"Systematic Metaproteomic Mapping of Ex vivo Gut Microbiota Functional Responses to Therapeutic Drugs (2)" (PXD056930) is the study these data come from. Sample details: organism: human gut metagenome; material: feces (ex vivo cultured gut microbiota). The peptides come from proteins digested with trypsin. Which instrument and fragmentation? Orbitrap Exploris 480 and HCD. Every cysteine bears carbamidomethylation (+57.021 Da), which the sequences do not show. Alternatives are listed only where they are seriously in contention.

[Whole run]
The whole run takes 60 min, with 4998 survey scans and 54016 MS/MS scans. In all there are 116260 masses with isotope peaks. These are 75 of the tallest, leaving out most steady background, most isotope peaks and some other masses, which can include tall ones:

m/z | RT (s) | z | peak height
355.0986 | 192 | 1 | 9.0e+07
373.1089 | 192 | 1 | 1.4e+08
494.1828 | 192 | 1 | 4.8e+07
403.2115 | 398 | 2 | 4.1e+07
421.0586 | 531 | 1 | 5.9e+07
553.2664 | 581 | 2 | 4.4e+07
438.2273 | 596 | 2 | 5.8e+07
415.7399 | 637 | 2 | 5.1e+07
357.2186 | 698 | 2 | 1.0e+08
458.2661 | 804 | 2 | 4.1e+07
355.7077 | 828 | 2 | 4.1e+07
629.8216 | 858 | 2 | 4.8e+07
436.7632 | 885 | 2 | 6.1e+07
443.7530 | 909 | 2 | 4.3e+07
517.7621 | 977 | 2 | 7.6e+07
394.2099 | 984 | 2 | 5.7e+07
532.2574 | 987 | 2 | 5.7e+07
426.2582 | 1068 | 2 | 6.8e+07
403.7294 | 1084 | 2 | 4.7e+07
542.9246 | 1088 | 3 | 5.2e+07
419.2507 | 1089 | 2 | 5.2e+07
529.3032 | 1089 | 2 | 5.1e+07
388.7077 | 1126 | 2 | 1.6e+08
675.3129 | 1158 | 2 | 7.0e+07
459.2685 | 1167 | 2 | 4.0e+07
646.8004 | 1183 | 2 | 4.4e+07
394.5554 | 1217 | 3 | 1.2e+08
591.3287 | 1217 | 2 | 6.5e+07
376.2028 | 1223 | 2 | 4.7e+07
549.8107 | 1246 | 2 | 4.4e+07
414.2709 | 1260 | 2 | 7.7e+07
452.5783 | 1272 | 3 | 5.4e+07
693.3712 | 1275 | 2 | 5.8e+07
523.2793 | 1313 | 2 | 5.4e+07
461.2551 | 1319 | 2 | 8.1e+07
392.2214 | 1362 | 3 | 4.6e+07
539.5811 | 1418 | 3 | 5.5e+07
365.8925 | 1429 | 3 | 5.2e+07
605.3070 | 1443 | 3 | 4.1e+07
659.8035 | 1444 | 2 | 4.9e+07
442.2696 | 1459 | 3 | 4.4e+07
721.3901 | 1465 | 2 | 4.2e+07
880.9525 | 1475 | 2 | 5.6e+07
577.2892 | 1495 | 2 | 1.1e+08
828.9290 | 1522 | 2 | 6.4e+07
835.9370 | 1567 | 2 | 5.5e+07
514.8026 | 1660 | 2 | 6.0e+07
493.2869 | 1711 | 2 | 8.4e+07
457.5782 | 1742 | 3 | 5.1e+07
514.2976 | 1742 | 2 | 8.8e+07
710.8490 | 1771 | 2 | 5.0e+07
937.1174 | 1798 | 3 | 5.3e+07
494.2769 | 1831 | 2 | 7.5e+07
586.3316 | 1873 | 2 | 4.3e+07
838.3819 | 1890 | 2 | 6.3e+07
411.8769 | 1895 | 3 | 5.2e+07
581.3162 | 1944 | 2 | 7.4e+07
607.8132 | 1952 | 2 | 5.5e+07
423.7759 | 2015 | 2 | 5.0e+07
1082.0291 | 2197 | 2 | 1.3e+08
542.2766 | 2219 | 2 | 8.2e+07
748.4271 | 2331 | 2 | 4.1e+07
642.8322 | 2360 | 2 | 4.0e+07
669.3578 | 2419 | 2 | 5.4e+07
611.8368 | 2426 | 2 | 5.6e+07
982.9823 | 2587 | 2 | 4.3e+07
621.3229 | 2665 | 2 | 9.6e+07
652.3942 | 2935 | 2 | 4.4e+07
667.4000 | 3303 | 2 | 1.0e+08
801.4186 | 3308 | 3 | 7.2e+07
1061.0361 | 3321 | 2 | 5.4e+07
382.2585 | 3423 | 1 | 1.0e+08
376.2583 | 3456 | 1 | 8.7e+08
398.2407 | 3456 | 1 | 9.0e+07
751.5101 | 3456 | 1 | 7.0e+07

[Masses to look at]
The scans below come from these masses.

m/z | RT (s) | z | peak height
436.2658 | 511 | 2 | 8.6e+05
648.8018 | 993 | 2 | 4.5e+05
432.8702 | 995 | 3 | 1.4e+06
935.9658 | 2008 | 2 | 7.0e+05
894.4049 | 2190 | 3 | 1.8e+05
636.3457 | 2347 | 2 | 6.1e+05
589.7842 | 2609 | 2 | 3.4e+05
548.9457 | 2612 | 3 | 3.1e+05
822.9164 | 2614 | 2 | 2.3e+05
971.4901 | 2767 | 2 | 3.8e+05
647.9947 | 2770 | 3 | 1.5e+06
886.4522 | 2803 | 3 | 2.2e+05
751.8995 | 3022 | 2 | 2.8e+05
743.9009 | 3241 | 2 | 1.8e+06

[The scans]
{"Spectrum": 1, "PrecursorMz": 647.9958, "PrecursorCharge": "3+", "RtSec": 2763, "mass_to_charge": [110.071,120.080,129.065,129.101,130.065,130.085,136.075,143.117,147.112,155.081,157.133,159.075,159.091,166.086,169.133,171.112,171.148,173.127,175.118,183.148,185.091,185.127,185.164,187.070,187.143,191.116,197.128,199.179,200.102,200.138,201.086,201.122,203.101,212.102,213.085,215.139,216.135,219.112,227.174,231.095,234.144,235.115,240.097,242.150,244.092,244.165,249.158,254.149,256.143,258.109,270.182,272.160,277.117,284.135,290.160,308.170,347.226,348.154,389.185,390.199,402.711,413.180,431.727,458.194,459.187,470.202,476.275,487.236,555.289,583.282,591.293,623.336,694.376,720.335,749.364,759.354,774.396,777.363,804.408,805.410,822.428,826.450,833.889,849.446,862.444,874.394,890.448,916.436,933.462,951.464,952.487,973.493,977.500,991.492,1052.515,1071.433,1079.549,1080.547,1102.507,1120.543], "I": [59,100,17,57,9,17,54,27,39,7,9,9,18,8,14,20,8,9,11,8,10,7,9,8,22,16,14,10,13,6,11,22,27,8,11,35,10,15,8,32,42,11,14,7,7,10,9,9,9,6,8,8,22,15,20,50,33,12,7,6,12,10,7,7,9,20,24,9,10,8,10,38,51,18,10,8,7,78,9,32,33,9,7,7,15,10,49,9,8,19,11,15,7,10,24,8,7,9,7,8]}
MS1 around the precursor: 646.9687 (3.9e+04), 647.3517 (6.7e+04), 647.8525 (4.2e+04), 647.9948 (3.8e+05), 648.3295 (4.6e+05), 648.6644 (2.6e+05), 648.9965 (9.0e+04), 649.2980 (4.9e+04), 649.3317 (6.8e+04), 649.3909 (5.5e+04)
Assignments: 147.112 is y1 +K, 234.144 is y2 +S, 347.226 is y3 +L, 476.275 is y4 +E, 623.336 is y5 +F, 694.376 is y6 +A, 822.428 is y7 +Q, 951.464 is y8 +E, 1052.515 is y9 +T, 171.112 is b2 +GL, 308.170 is b3 +H, 591.293 is b5 +PW, 720.335 is b6 +E, 777.363 is b7 +G, 389.185 is b7++, 890.448 is b8 +I, 991.492 is b9 +T, 1120.543 is b10 +E, 129.101 is y1-H2O, 130.085 is y1-NH3, 216.135 is y2-H2O, 804.408 is y7-H2O, 805.410 is y7-NH3, 402.711 is y7-H2O++, 933.462 is y8-H2O, 290.160 is b3-H2O, 759.354 is b7-H2O, 973.493 is b9-H2O, 1102.507 is b10-H2O, 143.117 is a2, 749.364 is a7, 159.075 is int(EG-CO), 173.127 is int(LS-CO), 187.070 is int(EG), 187.143 is int(IT-CO), 191.116 is int(AF-CO), 197.128 is int(IT-H2O), 200.102 is int(QA), 201.122 is int(LS), 203.101 is int(TE-CO), 213.085 is int(TE-H2O), 215.139 is int(IT), 219.112 is int(AF), 231.095 is int(TE), 254.149 is int(GIT-H2O), 256.143 is int(PW-CO), 272.160 is int(GIT), 277.117 is int(FE), 284.135 is int(PW), 348.154 is int(AFE), 390.199 is int(FEL), 413.180 is int(PWE), 470.202 is int(PWEG), 583.282 is int(PWEGI), 110.071 is Imm-H, 120.080 is Imm-F, 159.091 is Imm-W
Assignment: GLHPWEGITEQAFELSK (confidence 0.99)

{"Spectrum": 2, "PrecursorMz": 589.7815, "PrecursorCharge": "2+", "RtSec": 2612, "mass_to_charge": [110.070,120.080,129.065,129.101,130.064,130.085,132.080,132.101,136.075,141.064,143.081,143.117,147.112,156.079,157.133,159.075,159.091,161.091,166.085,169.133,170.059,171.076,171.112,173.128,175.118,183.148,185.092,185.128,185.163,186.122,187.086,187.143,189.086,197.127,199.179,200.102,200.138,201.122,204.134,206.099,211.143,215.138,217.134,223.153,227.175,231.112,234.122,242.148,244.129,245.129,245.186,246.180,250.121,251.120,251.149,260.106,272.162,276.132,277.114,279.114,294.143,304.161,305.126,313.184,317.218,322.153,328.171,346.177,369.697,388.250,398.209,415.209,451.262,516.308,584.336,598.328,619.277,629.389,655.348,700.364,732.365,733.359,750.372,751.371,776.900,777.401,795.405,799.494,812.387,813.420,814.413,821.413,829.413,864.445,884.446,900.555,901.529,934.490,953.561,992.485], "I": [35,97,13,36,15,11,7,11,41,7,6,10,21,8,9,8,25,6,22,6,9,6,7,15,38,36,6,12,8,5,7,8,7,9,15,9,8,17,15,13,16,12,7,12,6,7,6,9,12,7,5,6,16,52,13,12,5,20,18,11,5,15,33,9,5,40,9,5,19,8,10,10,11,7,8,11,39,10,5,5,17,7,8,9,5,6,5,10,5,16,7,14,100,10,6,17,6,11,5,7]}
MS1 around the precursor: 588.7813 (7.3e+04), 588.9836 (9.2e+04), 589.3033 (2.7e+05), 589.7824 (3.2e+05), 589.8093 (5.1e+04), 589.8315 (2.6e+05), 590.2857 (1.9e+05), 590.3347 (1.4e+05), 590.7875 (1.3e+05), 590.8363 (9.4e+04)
Assignments: 175.118 is y1 +R, 304.161 is y2 +E, 619.277 is y4 +WE, 732.365 is y5 +I, 829.413 is y6 +P, 415.209 is y6++, 992.485 is y7 +Y, 812.387 is y6-NH3, 322.153 is a2, 136.075 is Imm-Y, 159.091 is Imm-W
Assignment: WYPIWEER (confidence 0.90)
Probable co-eluting peptide: MFTGIIQAIGK (2+, m/z 589.84): 147.112 is y1, 204.134 is y2, 279.114 is b2, 317.218 is y3, 388.250 is y4, 516.308 is y5, 799.494 is y8

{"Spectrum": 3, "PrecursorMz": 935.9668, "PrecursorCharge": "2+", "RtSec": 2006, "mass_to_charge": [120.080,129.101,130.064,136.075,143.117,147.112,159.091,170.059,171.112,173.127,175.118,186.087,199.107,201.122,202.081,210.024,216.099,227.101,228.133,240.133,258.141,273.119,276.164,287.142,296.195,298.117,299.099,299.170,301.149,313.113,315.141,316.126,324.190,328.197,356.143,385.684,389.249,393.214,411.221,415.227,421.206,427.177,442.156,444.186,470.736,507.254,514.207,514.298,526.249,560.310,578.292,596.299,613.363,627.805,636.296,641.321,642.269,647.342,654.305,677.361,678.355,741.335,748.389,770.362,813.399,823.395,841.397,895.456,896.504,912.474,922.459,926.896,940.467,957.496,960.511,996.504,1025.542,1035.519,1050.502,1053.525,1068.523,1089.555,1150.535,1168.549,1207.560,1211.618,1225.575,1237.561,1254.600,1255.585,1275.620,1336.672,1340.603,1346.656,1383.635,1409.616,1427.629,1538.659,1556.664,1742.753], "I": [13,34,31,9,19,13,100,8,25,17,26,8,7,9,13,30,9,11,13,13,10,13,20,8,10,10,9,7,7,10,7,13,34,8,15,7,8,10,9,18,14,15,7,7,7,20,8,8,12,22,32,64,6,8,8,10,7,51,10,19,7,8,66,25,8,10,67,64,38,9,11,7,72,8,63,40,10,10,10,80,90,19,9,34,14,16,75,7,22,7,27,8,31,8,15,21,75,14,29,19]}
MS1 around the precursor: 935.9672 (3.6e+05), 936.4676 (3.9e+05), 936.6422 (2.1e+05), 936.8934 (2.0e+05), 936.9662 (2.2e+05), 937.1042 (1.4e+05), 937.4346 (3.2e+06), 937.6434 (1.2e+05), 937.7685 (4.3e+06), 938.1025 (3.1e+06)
Assignments: none made
Assignment: not identified

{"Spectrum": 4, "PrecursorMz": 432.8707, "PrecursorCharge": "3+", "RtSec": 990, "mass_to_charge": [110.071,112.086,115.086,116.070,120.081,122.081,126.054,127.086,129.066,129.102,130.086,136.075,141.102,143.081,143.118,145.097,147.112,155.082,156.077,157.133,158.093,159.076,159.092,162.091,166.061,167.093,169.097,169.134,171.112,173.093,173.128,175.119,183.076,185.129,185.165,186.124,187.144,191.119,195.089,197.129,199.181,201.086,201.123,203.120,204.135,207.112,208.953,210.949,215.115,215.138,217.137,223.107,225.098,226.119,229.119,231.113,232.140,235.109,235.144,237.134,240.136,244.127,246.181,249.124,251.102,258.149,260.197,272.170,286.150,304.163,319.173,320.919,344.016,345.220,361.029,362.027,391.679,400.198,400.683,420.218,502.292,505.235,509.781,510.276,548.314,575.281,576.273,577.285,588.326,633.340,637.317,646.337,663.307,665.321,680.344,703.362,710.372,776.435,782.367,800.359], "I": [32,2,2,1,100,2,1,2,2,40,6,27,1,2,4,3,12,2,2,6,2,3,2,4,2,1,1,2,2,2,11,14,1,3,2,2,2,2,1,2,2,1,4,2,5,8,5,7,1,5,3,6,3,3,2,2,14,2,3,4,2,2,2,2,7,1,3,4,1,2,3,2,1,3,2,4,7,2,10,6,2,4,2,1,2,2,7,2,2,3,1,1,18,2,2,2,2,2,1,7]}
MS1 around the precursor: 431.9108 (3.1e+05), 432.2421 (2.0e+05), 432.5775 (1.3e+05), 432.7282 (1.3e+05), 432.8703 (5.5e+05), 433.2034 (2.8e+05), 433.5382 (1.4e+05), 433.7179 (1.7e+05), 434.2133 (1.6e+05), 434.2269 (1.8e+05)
Assignments: 175.119 is y1 +R, 232.140 is y2 +G, 505.235 is y5 +ASD, 576.273 is y6 +A, 663.307 is y7 +S, 800.359 is y8 +H, 400.683 is y8++, 235.109 is b2 +FS, 158.093 is y1-NH3, 215.115 is y2-NH3, 391.679 is y8-H2O++, 207.112 is a2, 115.086 is int(AA-CO), 143.081 is int(AA), 159.076 is int(SA), 223.107 is int(SY-CO), 225.098 is int(HS), 237.134 is int(VH), 251.102 is int(SY), 400.198 is int(YVH), 110.071 is Imm-H, 112.086 is Imm-R-NH3, 120.081 is Imm-F, 136.075 is Imm-Y
Assignment: FSYVHSAASDGR (confidence 0.99)

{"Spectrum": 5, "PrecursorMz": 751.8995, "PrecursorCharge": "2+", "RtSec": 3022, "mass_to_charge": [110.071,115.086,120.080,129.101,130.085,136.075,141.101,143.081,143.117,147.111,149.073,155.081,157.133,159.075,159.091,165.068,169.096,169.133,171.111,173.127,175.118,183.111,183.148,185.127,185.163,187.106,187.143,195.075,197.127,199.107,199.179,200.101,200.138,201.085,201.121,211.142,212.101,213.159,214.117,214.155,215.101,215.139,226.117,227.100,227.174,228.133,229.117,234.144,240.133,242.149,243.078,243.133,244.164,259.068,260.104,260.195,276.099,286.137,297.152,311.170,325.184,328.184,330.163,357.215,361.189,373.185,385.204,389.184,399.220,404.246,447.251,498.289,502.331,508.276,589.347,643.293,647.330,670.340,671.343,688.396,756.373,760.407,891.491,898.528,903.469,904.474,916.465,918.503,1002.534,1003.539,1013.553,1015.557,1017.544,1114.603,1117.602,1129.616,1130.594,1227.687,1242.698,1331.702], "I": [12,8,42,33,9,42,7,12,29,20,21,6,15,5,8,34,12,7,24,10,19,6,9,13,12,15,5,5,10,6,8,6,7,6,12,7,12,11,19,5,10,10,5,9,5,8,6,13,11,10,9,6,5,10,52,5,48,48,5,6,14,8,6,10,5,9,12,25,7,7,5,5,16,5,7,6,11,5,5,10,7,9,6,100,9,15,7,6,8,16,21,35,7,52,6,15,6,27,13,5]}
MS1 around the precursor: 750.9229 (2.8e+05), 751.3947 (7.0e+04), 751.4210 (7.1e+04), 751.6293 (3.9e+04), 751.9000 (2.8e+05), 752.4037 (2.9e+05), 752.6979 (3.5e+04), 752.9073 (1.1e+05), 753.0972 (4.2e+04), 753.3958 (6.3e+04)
Assignments: 175.118 is y1 +R, 502.331 is y4 +LLT, 688.396 is y6 +AD, 898.528 is y8 +PI, 1013.553 is y9 +D, 1114.603 is y10 +T, 1227.687 is y11 +I, 276.099 is b2 +M(ox)Q, 389.184 is b3 +I, 212.101 is b2-CH4SO, 325.184 is b3-CH4SO, 361.189 is a3, 330.163 is int(ITD)
Assignment: M(ox)QITDPIADLLTR (confidence 0.99)
Probable co-eluting peptide: AVDVLVEELQAVSK (2+, m/z 750.42): 147.111 is y1, 171.111 is b2, 234.144 is y2, 286.137 is b3, 385.204 is b4, 404.246 is y4, 498.289 is b5, 903.469 is y8, 1002.534 is y9

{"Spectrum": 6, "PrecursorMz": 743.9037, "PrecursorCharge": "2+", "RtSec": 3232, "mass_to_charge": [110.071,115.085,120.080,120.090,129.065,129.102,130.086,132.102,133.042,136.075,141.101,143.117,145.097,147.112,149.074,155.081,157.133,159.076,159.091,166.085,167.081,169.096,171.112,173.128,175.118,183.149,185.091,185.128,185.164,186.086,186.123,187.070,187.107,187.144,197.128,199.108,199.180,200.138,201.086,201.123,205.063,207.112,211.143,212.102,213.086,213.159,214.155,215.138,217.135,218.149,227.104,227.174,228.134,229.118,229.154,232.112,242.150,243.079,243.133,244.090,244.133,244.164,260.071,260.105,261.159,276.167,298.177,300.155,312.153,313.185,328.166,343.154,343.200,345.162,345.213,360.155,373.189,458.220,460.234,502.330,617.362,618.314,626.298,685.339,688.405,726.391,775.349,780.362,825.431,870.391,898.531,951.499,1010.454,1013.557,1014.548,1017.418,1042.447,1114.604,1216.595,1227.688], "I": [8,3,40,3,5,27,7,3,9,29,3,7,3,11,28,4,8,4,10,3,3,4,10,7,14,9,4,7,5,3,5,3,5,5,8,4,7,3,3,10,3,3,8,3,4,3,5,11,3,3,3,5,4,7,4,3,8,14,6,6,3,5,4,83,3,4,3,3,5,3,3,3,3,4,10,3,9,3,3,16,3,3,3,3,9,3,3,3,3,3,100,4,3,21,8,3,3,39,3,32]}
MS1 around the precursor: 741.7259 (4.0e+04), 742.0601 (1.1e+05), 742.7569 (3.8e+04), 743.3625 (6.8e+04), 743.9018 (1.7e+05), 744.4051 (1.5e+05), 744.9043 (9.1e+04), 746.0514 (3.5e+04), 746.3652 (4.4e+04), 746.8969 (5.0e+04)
Against scan 5, this peptide measures about 15.99 Da lighter. Shared peaks include that scan's y1, y4, y8, y9, y10 and y11. Moved by the same mass: scan 5's b2 to 260.105, b3 to 373.189.
Assignments: 175.118 is y1 +R, 276.167 is y2 +T, 502.330 is y4 +LL, 617.362 is y5 +D, 898.531 is y8 +PIA, 1013.557 is y9 +D, 1114.604 is y10 +T, 1227.688 is y11 +I, 260.105 is b2 +MQ, 373.189 is b3 +I, 243.079 is b2-NH3, 232.112 is a2, 157.133 is int(IA-CO), 159.076 is int(AD-CO), 183.149 is int(PI-CO), 185.091 is int(DP-CO), 185.128 is int(IA), 187.070 is int(AD), 187.144 is int(IT-CO), 197.128 is int(IT-H2O), 199.180 is int(LL-CO), 201.123 is int(DL-CO), 211.143 is int(PI), 213.086 is int(DP), 214.155 is int(QI-CO), 215.138 is int(IT), 227.174 is int(LL), 229.118 is int(DL), 242.150 is int(QI), 300.155 is int(IAD), 458.220 is int(QITD)
Assignment: MQITDPIADLLTR (confidence 0.99)

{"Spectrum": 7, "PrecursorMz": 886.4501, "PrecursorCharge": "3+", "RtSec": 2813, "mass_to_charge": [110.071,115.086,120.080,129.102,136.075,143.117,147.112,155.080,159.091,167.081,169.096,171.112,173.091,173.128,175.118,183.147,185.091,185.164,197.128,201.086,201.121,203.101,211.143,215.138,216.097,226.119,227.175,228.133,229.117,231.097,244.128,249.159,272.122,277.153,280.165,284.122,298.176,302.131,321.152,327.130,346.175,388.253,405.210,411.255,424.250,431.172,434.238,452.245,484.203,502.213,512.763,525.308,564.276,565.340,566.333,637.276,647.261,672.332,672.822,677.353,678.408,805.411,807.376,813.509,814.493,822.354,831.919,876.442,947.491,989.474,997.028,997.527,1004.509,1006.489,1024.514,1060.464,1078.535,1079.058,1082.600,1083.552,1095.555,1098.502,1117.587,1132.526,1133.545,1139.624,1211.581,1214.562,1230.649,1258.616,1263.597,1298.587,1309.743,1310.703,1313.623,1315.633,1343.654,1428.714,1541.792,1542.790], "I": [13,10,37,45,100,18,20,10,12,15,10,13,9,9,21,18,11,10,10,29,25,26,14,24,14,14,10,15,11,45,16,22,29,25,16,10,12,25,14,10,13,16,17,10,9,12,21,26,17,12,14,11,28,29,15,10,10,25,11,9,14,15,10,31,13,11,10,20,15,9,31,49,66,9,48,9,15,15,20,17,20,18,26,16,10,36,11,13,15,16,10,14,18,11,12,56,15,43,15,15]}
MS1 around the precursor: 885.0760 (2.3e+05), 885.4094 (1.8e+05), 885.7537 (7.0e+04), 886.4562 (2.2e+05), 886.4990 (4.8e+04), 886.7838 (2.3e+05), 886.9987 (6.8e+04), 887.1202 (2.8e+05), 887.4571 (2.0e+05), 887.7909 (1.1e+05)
Assignments: 147.112 is y1 +K, 388.253 is y4 +GIA, 525.308 is y5 +H, 1024.514 is y9, 512.763 is y9++, 1095.555 is y10 +A, 1258.616 is y11 +Y, 1315.633 is y12 +G, 1428.714 is y13 +I, 1541.792 is y14 +I, 997.028 is y19++, 231.097 is b2 +TE, 302.131 is b3 +A, 431.172 is b4 +E, 502.213 is b5 +A, 129.102 is y1-H2O, 201.121 is y2-NH3, 1006.489 is y9-H2O, 1078.535 is y10-NH3, 1298.587 is y12-NH3, 284.122 is b3-H2O, 484.203 is b5-H2O, 647.261 is b6-H2O, 1098.502 is b11-H2O, 1211.581 is b12-H2O, 203.101 is a2, 272.122 is int(AEA), 280.165 is int(PSL-H2O), 298.176 is int(PSL), 405.210 is int(IGYA), 411.255 is int(PSLI), 452.245 is int(PGPSL), 637.276 is int(PCELH), 110.071 is Imm-H, 136.075 is Imm-Y, 997.527 is y19++ isotope, 1542.790 is y14 isotope
Assignment: TEAEAYPGPSLIIGYAPCELHGIAK (confidence 0.99)

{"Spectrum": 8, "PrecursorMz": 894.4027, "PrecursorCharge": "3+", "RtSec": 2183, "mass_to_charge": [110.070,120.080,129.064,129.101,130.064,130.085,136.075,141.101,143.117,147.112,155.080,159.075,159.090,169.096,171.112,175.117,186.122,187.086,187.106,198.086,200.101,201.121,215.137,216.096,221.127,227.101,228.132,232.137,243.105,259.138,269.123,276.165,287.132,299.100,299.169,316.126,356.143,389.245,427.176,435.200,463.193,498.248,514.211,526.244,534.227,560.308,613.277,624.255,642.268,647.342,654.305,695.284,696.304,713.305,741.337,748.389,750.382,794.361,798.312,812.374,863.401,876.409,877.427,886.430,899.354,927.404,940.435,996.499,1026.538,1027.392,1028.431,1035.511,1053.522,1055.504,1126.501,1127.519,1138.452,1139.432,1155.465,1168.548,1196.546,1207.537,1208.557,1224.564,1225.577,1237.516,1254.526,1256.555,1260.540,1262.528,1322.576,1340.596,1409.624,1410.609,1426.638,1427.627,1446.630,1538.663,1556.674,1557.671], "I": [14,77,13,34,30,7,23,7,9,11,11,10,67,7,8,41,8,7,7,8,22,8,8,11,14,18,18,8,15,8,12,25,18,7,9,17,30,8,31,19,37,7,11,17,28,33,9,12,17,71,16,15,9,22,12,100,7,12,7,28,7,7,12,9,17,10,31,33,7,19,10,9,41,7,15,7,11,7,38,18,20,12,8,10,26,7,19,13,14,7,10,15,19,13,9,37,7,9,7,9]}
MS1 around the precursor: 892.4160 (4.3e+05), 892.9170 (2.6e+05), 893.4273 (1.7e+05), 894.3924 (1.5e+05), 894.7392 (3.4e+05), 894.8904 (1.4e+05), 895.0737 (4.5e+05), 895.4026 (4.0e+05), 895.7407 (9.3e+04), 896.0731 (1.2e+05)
Assignments: 175.117 is y1 +R, 276.165 is y2 +T, 389.245 is y3 +I, 560.308 is y5 +GN, 647.342 is y6 +S, 748.389 is y7 +T, 996.499 is y9 +TF, 1053.522 is y10 +G, 1426.638 is y14, 129.064 is b2 +AG, 200.101 is b3 +A, 287.132 is b4 +S, 642.268 is b7 +PEE, 713.305 is b8 +A, 812.374 is b9 +V, 940.435 is b10 +Q, 1126.501 is b11 +W, 259.138 is y2-NH3, 186.122 is y3-H2O++, 1035.511 is y10-H2O, 1322.576 is y13-NH3, 1409.624 is y14-NH3, 1538.663 is y15-NH3, 269.123 is b4-H2O, 624.255 is b7-H2O, 695.284 is b8-H2O, 794.361 is b9-H2O, 143.117 is int(AV-CO), 159.075 is int(AS), 171.112 is int(AV), 198.086 is int(GAS-H2O), 215.137 is int(IT), 216.096 is int(GAS), 227.101 is int(PE), 228.132 is int(VQ), 299.169 is int(AVQ), 316.126 is int(WE), 356.143 is int(PEE), 427.176 is int(PEEA), 526.244 is int(PEEAV), 654.305 is int(PEEAVQ), 120.080 is Imm-F, 159.090 is Imm-W
Assignment: AGASPEEAVQWESDGNGTFTSGNITR (confidence 0.99)

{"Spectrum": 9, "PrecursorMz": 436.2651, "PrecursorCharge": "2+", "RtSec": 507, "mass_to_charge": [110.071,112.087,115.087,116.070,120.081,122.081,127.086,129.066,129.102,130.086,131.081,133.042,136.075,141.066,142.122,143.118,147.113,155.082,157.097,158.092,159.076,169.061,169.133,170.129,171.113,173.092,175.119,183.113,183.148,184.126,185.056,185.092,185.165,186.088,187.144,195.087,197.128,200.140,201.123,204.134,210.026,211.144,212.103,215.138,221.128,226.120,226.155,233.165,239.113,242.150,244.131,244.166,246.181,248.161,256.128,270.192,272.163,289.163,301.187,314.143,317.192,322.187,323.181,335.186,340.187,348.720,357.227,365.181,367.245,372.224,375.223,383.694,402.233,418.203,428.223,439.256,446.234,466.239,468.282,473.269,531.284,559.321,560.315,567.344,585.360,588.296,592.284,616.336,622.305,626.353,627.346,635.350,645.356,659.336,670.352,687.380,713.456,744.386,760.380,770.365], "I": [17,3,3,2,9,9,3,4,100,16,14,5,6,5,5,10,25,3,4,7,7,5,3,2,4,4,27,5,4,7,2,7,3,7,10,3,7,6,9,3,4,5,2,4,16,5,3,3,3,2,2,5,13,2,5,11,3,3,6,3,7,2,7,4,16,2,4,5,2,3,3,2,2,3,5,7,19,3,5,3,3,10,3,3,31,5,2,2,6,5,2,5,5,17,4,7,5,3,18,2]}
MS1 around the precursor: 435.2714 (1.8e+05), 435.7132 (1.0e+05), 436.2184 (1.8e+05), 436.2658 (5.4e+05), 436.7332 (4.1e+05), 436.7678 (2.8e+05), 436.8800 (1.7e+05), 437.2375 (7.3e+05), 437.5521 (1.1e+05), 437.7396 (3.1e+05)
Assignments: none made
Assignment: unassigned

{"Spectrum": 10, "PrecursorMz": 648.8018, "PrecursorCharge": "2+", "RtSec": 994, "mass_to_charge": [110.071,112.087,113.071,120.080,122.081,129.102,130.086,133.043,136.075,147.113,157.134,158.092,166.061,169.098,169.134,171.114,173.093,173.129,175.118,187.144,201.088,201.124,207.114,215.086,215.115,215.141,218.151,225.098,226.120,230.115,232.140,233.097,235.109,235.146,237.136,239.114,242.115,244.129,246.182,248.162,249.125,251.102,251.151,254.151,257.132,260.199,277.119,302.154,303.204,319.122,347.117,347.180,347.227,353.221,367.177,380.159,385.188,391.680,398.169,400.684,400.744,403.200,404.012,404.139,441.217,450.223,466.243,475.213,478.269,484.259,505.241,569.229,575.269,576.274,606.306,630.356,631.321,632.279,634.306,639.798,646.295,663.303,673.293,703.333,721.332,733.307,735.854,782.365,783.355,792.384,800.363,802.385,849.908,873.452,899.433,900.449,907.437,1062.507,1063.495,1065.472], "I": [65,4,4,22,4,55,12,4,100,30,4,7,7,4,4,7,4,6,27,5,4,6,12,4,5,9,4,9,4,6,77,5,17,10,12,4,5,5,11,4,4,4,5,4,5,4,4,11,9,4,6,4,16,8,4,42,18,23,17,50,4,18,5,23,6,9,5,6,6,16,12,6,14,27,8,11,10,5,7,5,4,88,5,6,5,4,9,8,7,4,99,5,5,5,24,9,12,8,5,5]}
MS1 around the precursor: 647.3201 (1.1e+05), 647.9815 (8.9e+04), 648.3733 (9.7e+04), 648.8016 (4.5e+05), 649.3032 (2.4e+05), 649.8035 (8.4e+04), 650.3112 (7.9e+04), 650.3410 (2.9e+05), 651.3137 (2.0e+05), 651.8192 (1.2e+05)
Same neutral mass as scan 4, in a different charge state and at about the same time. Recurring here: that scan's b2, y1, y2, y5, y6, y7, y8 and y8++.
Assignments: 175.118 is y1 +R, 232.140 is y2 +G, 505.241 is y5 +ASD, 576.274 is y6 +A, 663.303 is y7 +S, 800.363 is y8 +H, 400.684 is y8++, 899.433 is y9 +V, 450.223 is y9++, 1062.507 is y10 +Y, 575.269 is y11++ +S, 235.109 is b2 +FS, 398.169 is b3 +Y, 634.306 is b5 +VH, 721.332 is b6 +S, 1065.472 is b10, 158.092 is y1-NH3, 215.115 is y2-NH3, 782.365 is y8-H2O, 391.680 is y8-H2O++, 441.217 is y9-H2O++, 380.159 is b3-H2O, 703.333 is b6-H2O, 207.114 is a2, 606.306 is a5, 639.798 is parent-H2O++, 225.098 is int(HS), 230.115 is int(SAA), 237.136 is int(VH), 251.102 is int(SY), 110.071 is Imm-H, 112.087 is Imm-R-NH3, 120.080 is Imm-F, 136.075 is Imm-Y
Assignment: FSYVHSAASDGR (confidence 0.99)

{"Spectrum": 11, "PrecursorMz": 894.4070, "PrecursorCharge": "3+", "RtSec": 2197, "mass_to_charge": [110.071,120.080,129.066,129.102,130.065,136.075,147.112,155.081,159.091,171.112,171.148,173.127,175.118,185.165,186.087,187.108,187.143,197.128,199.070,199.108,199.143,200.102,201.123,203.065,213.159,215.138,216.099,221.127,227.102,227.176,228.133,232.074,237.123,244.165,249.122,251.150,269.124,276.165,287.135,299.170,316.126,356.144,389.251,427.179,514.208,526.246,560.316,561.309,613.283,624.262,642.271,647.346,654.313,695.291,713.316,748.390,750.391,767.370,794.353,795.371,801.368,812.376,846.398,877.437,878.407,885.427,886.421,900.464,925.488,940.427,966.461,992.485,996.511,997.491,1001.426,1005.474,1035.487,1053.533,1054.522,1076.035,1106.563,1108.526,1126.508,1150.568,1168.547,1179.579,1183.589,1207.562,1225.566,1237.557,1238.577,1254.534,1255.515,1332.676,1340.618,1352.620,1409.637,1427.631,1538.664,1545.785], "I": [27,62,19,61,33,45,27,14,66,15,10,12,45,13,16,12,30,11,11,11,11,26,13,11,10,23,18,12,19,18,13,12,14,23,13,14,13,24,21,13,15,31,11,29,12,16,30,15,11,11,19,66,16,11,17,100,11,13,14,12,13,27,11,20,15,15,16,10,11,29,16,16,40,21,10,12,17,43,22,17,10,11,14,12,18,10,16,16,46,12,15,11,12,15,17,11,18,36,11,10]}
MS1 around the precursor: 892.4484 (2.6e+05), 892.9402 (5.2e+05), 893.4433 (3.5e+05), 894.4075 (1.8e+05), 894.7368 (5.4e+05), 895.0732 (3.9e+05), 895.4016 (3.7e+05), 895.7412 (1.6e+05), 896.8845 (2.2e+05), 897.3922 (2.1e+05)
The same precursor as scan 8 and at about the same time. The peaks in common include that scan's y1, y2, y3, y5, y6, y7, y9 and y10.
Assignments: 175.118 is y1 +R, 276.165 is y2 +T, 389.251 is y3 +I, 560.316 is y5 +GN, 647.346 is y6 +S, 748.390 is y7 +T, 996.511 is y9 +TF, 1053.533 is y10 +G, 129.066 is b2 +AG, 200.102 is b3 +A, 287.135 is b4 +S, 642.271 is b7 +PEE, 713.316 is b8 +A, 812.376 is b9 +V, 940.427 is b10 +Q, 1126.508 is b11 +W, 877.437 is y8-H2O, 1150.568 is y11-NH3, 1207.562 is y12-NH3, 1409.637 is y14-NH3, 1538.664 is y15-NH3, 269.124 is b4-H2O, 624.262 is b7-H2O, 695.291 is b8-H2O, 794.353 is b9-H2O, 1108.526 is b11-H2O, 1237.557 is b12-H2O, 171.112 is int(AV), 187.143 is int(IT-CO), 197.128 is int(IT-H2O), 199.108 is int(PE-CO), 203.065 is int(SD), 215.138 is int(IT), 216.099 is int(GAS), 221.127 is int(TF-CO), 227.102 is int(PE), 228.133 is int(VQ), 249.122 is int(TF), 299.170 is int(AVQ), 316.126 is int(WE), 356.144 is int(PEE), 427.179 is int(PEEA), 526.246 is int(PEEAV), 120.080 is Imm-F, 159.091 is Imm-W
Assignment: AGASPEEAVQWESDGNGTFTSGNITR (confidence 0.99)

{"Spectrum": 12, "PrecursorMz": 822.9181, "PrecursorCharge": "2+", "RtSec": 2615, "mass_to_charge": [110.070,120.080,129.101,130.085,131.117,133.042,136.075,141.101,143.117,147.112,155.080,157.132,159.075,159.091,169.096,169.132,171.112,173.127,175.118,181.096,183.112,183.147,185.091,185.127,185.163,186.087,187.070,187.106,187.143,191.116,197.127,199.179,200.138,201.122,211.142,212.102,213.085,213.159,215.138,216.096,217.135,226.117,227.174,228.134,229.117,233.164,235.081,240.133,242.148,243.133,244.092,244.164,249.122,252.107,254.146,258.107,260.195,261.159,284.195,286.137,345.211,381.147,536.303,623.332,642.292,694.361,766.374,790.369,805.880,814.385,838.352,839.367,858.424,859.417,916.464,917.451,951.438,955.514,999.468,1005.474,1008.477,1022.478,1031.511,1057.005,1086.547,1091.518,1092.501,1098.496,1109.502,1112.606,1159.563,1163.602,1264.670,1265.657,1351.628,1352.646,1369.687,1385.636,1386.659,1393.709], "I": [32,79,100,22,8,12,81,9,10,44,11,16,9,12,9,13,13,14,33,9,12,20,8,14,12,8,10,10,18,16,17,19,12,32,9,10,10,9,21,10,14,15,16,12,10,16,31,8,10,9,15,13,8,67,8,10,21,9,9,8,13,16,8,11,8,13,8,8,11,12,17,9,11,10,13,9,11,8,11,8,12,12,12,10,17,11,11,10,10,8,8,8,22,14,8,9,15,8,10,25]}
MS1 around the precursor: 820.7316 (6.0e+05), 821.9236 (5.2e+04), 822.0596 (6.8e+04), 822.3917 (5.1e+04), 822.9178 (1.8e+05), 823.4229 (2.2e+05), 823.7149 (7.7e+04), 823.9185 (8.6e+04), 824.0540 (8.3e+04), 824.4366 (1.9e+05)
Assignments: 147.112 is y1 +K, 260.195 is y2 +L, 536.303 is y4 +FE, 623.332 is y5 +S, 694.361 is y6 +A, 1264.670 is y11, 1393.709 is y12 +E, 252.107 is b2 +NH, 381.147 is b3 +E, 838.352 is b7, 951.438 is b8 +L, 1022.478 is b9 +A, 1109.502 is b10 +S, 1385.636 is b12 +FE, 129.101 is y1-H2O, 130.085 is y1-NH3, 235.081 is b2-NH3, 1091.518 is b10-H2O, 1092.501 is b10-NH3, 814.385 is parent-NH3++, 110.070 is Imm-H, 120.080 is Imm-F
Assignment: NHETNELLASFELK (confidence 0.99)

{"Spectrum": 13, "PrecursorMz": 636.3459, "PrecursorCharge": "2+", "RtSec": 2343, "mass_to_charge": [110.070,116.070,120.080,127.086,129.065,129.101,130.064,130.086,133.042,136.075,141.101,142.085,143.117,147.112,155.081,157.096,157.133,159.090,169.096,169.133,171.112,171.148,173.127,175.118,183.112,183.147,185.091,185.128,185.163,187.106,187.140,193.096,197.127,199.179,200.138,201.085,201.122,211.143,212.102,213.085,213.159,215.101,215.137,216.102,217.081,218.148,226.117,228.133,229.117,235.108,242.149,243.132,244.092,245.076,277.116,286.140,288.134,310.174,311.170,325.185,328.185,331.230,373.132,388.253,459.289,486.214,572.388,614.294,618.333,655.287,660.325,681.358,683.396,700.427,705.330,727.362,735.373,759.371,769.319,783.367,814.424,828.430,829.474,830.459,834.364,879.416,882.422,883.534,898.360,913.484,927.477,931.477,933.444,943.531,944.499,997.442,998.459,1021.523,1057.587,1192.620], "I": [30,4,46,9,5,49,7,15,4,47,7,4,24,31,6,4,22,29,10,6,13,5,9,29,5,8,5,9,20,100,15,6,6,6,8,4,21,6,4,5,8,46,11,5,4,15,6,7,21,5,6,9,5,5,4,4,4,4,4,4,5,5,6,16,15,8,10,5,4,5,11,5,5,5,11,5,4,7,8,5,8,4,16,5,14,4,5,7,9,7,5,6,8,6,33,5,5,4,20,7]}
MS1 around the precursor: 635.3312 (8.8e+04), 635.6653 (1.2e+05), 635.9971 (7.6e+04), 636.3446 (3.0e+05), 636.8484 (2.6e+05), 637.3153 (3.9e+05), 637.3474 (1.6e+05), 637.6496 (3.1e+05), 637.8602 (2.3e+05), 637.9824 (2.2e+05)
Assignments: 147.112 is y1 +K, 218.148 is y2 +A, 331.230 is y3 +L, 388.253 is y4 +G, 459.289 is y5 +A, 700.427 is y7 +QL, 829.474 is y8 +E, 944.499 is y9 +D, 1057.587 is y10 +L, 215.101 is b2 +DV, 328.185 is b3 +L, 129.101 is y1-H2O, 130.086 is y1-NH3, 200.138 is y2-H2O, 201.122 is y2-NH3, 927.477 is y9-NH3, 310.174 is b3-H2O, 187.106 is a2, 242.149 is int(LAG), 373.132 is int(DEQ), 486.214 is int(LDEQ)
Assignment: DVLDEQLAGLAK (confidence 0.99)

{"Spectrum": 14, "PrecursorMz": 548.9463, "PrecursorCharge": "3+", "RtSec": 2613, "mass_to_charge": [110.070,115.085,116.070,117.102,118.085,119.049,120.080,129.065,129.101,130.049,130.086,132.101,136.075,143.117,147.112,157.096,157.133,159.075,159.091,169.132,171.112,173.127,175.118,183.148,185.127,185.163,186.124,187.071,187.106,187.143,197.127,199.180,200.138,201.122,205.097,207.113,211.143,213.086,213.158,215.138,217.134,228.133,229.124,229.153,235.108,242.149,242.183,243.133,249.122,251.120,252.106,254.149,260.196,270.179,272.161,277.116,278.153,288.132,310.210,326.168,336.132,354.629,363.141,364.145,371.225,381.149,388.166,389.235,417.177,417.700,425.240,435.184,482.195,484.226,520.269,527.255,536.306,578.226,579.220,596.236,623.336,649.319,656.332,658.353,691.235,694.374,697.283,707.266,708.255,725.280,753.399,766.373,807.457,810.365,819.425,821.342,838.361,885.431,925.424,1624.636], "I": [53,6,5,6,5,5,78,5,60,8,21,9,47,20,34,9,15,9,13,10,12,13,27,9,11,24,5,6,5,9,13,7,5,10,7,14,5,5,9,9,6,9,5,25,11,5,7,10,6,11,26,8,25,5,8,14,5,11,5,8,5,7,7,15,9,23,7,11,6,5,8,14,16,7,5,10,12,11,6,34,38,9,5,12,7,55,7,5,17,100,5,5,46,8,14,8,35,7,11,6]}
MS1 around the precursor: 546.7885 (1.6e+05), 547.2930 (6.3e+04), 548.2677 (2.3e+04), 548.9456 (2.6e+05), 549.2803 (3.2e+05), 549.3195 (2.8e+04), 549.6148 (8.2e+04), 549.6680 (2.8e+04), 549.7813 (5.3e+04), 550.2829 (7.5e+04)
Same neutral mass as scan 12, at another charge and at about the same time. The peaks in common include scan 12's b2, b3, b7, y1, y2, y4, y5 and y6.
Assignments: 147.112 is y1 +K, 260.196 is y2 +L, 389.235 is y3 +E, 536.306 is y4 +F, 623.336 is y5 +S, 694.374 is y6 +A, 807.457 is y7 +L, 252.106 is b2 +NH, 381.149 is b3 +E, 482.195 is b4 +T, 596.236 is b5 +N, 725.280 is b6 +E, 363.141 is b6++, 838.361 is b7 +L, 129.101 is y1-H2O, 130.086 is y1-NH3, 242.183 is y2-H2O, 371.225 is y3-H2O, 578.226 is b5-H2O, 579.220 is b5-NH3, 707.266 is b6-H2O, 708.255 is b6-NH3, 354.629 is b6-NH3++, 821.342 is b7-NH3, 697.283 is a6, 810.365 is a7, 157.133 is int(LA-CO), 159.075 is int(AS), 185.127 is int(LA), 207.113 is int(SF-CO), 215.138 is int(EL-CO), 235.108 is int(SF), 243.133 is int(EL), 249.122 is int(FE-CO), 277.116 is int(FE), 364.145 is int(SFE), 435.184 is int(ASFE), 110.070 is Imm-H, 120.080 is Imm-F
Assignment: NHETNELLASFELK (confidence 0.99)

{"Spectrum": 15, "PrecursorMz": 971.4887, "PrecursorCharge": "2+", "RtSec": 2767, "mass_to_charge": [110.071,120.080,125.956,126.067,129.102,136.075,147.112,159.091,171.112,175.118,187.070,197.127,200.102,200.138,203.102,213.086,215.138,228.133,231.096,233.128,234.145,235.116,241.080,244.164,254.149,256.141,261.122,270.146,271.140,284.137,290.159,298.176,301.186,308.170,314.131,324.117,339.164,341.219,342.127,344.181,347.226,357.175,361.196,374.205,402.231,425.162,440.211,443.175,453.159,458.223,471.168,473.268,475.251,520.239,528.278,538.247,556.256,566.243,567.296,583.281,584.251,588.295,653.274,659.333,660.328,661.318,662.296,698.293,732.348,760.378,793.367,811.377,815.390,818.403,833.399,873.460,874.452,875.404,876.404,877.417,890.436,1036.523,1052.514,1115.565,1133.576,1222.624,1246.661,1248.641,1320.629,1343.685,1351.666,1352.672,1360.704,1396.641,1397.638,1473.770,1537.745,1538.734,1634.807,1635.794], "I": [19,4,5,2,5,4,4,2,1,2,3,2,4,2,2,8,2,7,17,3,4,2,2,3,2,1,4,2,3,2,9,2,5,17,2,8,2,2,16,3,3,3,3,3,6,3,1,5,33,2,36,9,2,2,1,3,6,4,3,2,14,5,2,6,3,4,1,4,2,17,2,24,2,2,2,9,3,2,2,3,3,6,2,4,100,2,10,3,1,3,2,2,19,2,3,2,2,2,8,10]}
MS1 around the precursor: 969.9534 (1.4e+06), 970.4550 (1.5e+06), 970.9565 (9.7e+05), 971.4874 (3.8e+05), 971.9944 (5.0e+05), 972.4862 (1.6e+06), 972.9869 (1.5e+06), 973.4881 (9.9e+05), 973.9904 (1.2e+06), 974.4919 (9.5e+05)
Same neutral mass as scan 1, at another charge and at about the same time. The peaks in common include scan 1's b2, b3, y1, y2, y3 and y9.
Assignments: 147.112 is y1 +K, 234.145 is y2 +S, 347.226 is y3 +L, 1052.514 is y9, 1222.624 is y11 +GI, 1351.666 is y12 +E, 1537.745 is y13 +W, 1634.807 is y14 +P, 171.112 is b2 +GL, 308.170 is b3 +H, 129.102 is y1-H2O, 760.378 is y13-H2O++, 877.417 is y15-H2O++, 290.159 is b3-H2O, 110.071 is Imm-H, 120.080 is Imm-F, 159.091 is Imm-W, 1352.672 is y12 isotope
Assignment: GLHPWEGITEQAFELSK (confidence 0.99)

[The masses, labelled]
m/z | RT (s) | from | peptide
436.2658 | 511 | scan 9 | no label
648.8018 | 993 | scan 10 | FSYVHSAASDGR
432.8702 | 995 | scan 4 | FSYVHSAASDGR
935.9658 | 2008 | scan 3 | no label
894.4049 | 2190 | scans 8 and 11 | AGASPEEAVQWESDGNGTFTSGNITR
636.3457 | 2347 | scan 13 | DVLDEQLAGLAK
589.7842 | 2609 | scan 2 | WYPIWEER
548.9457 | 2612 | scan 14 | NHETNELLASFELK
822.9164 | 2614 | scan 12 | NHETNELLASFELK
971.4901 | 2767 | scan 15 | GLHPWEGITEQAFELSK
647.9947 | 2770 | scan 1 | GLHPWEGITEQAFELSK
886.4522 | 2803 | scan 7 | TEAEAYPGPSLIIGYAPCELHGIAK
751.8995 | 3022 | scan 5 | M(ox)QITDPIADLLTR
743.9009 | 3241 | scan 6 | MQITDPIADLLTR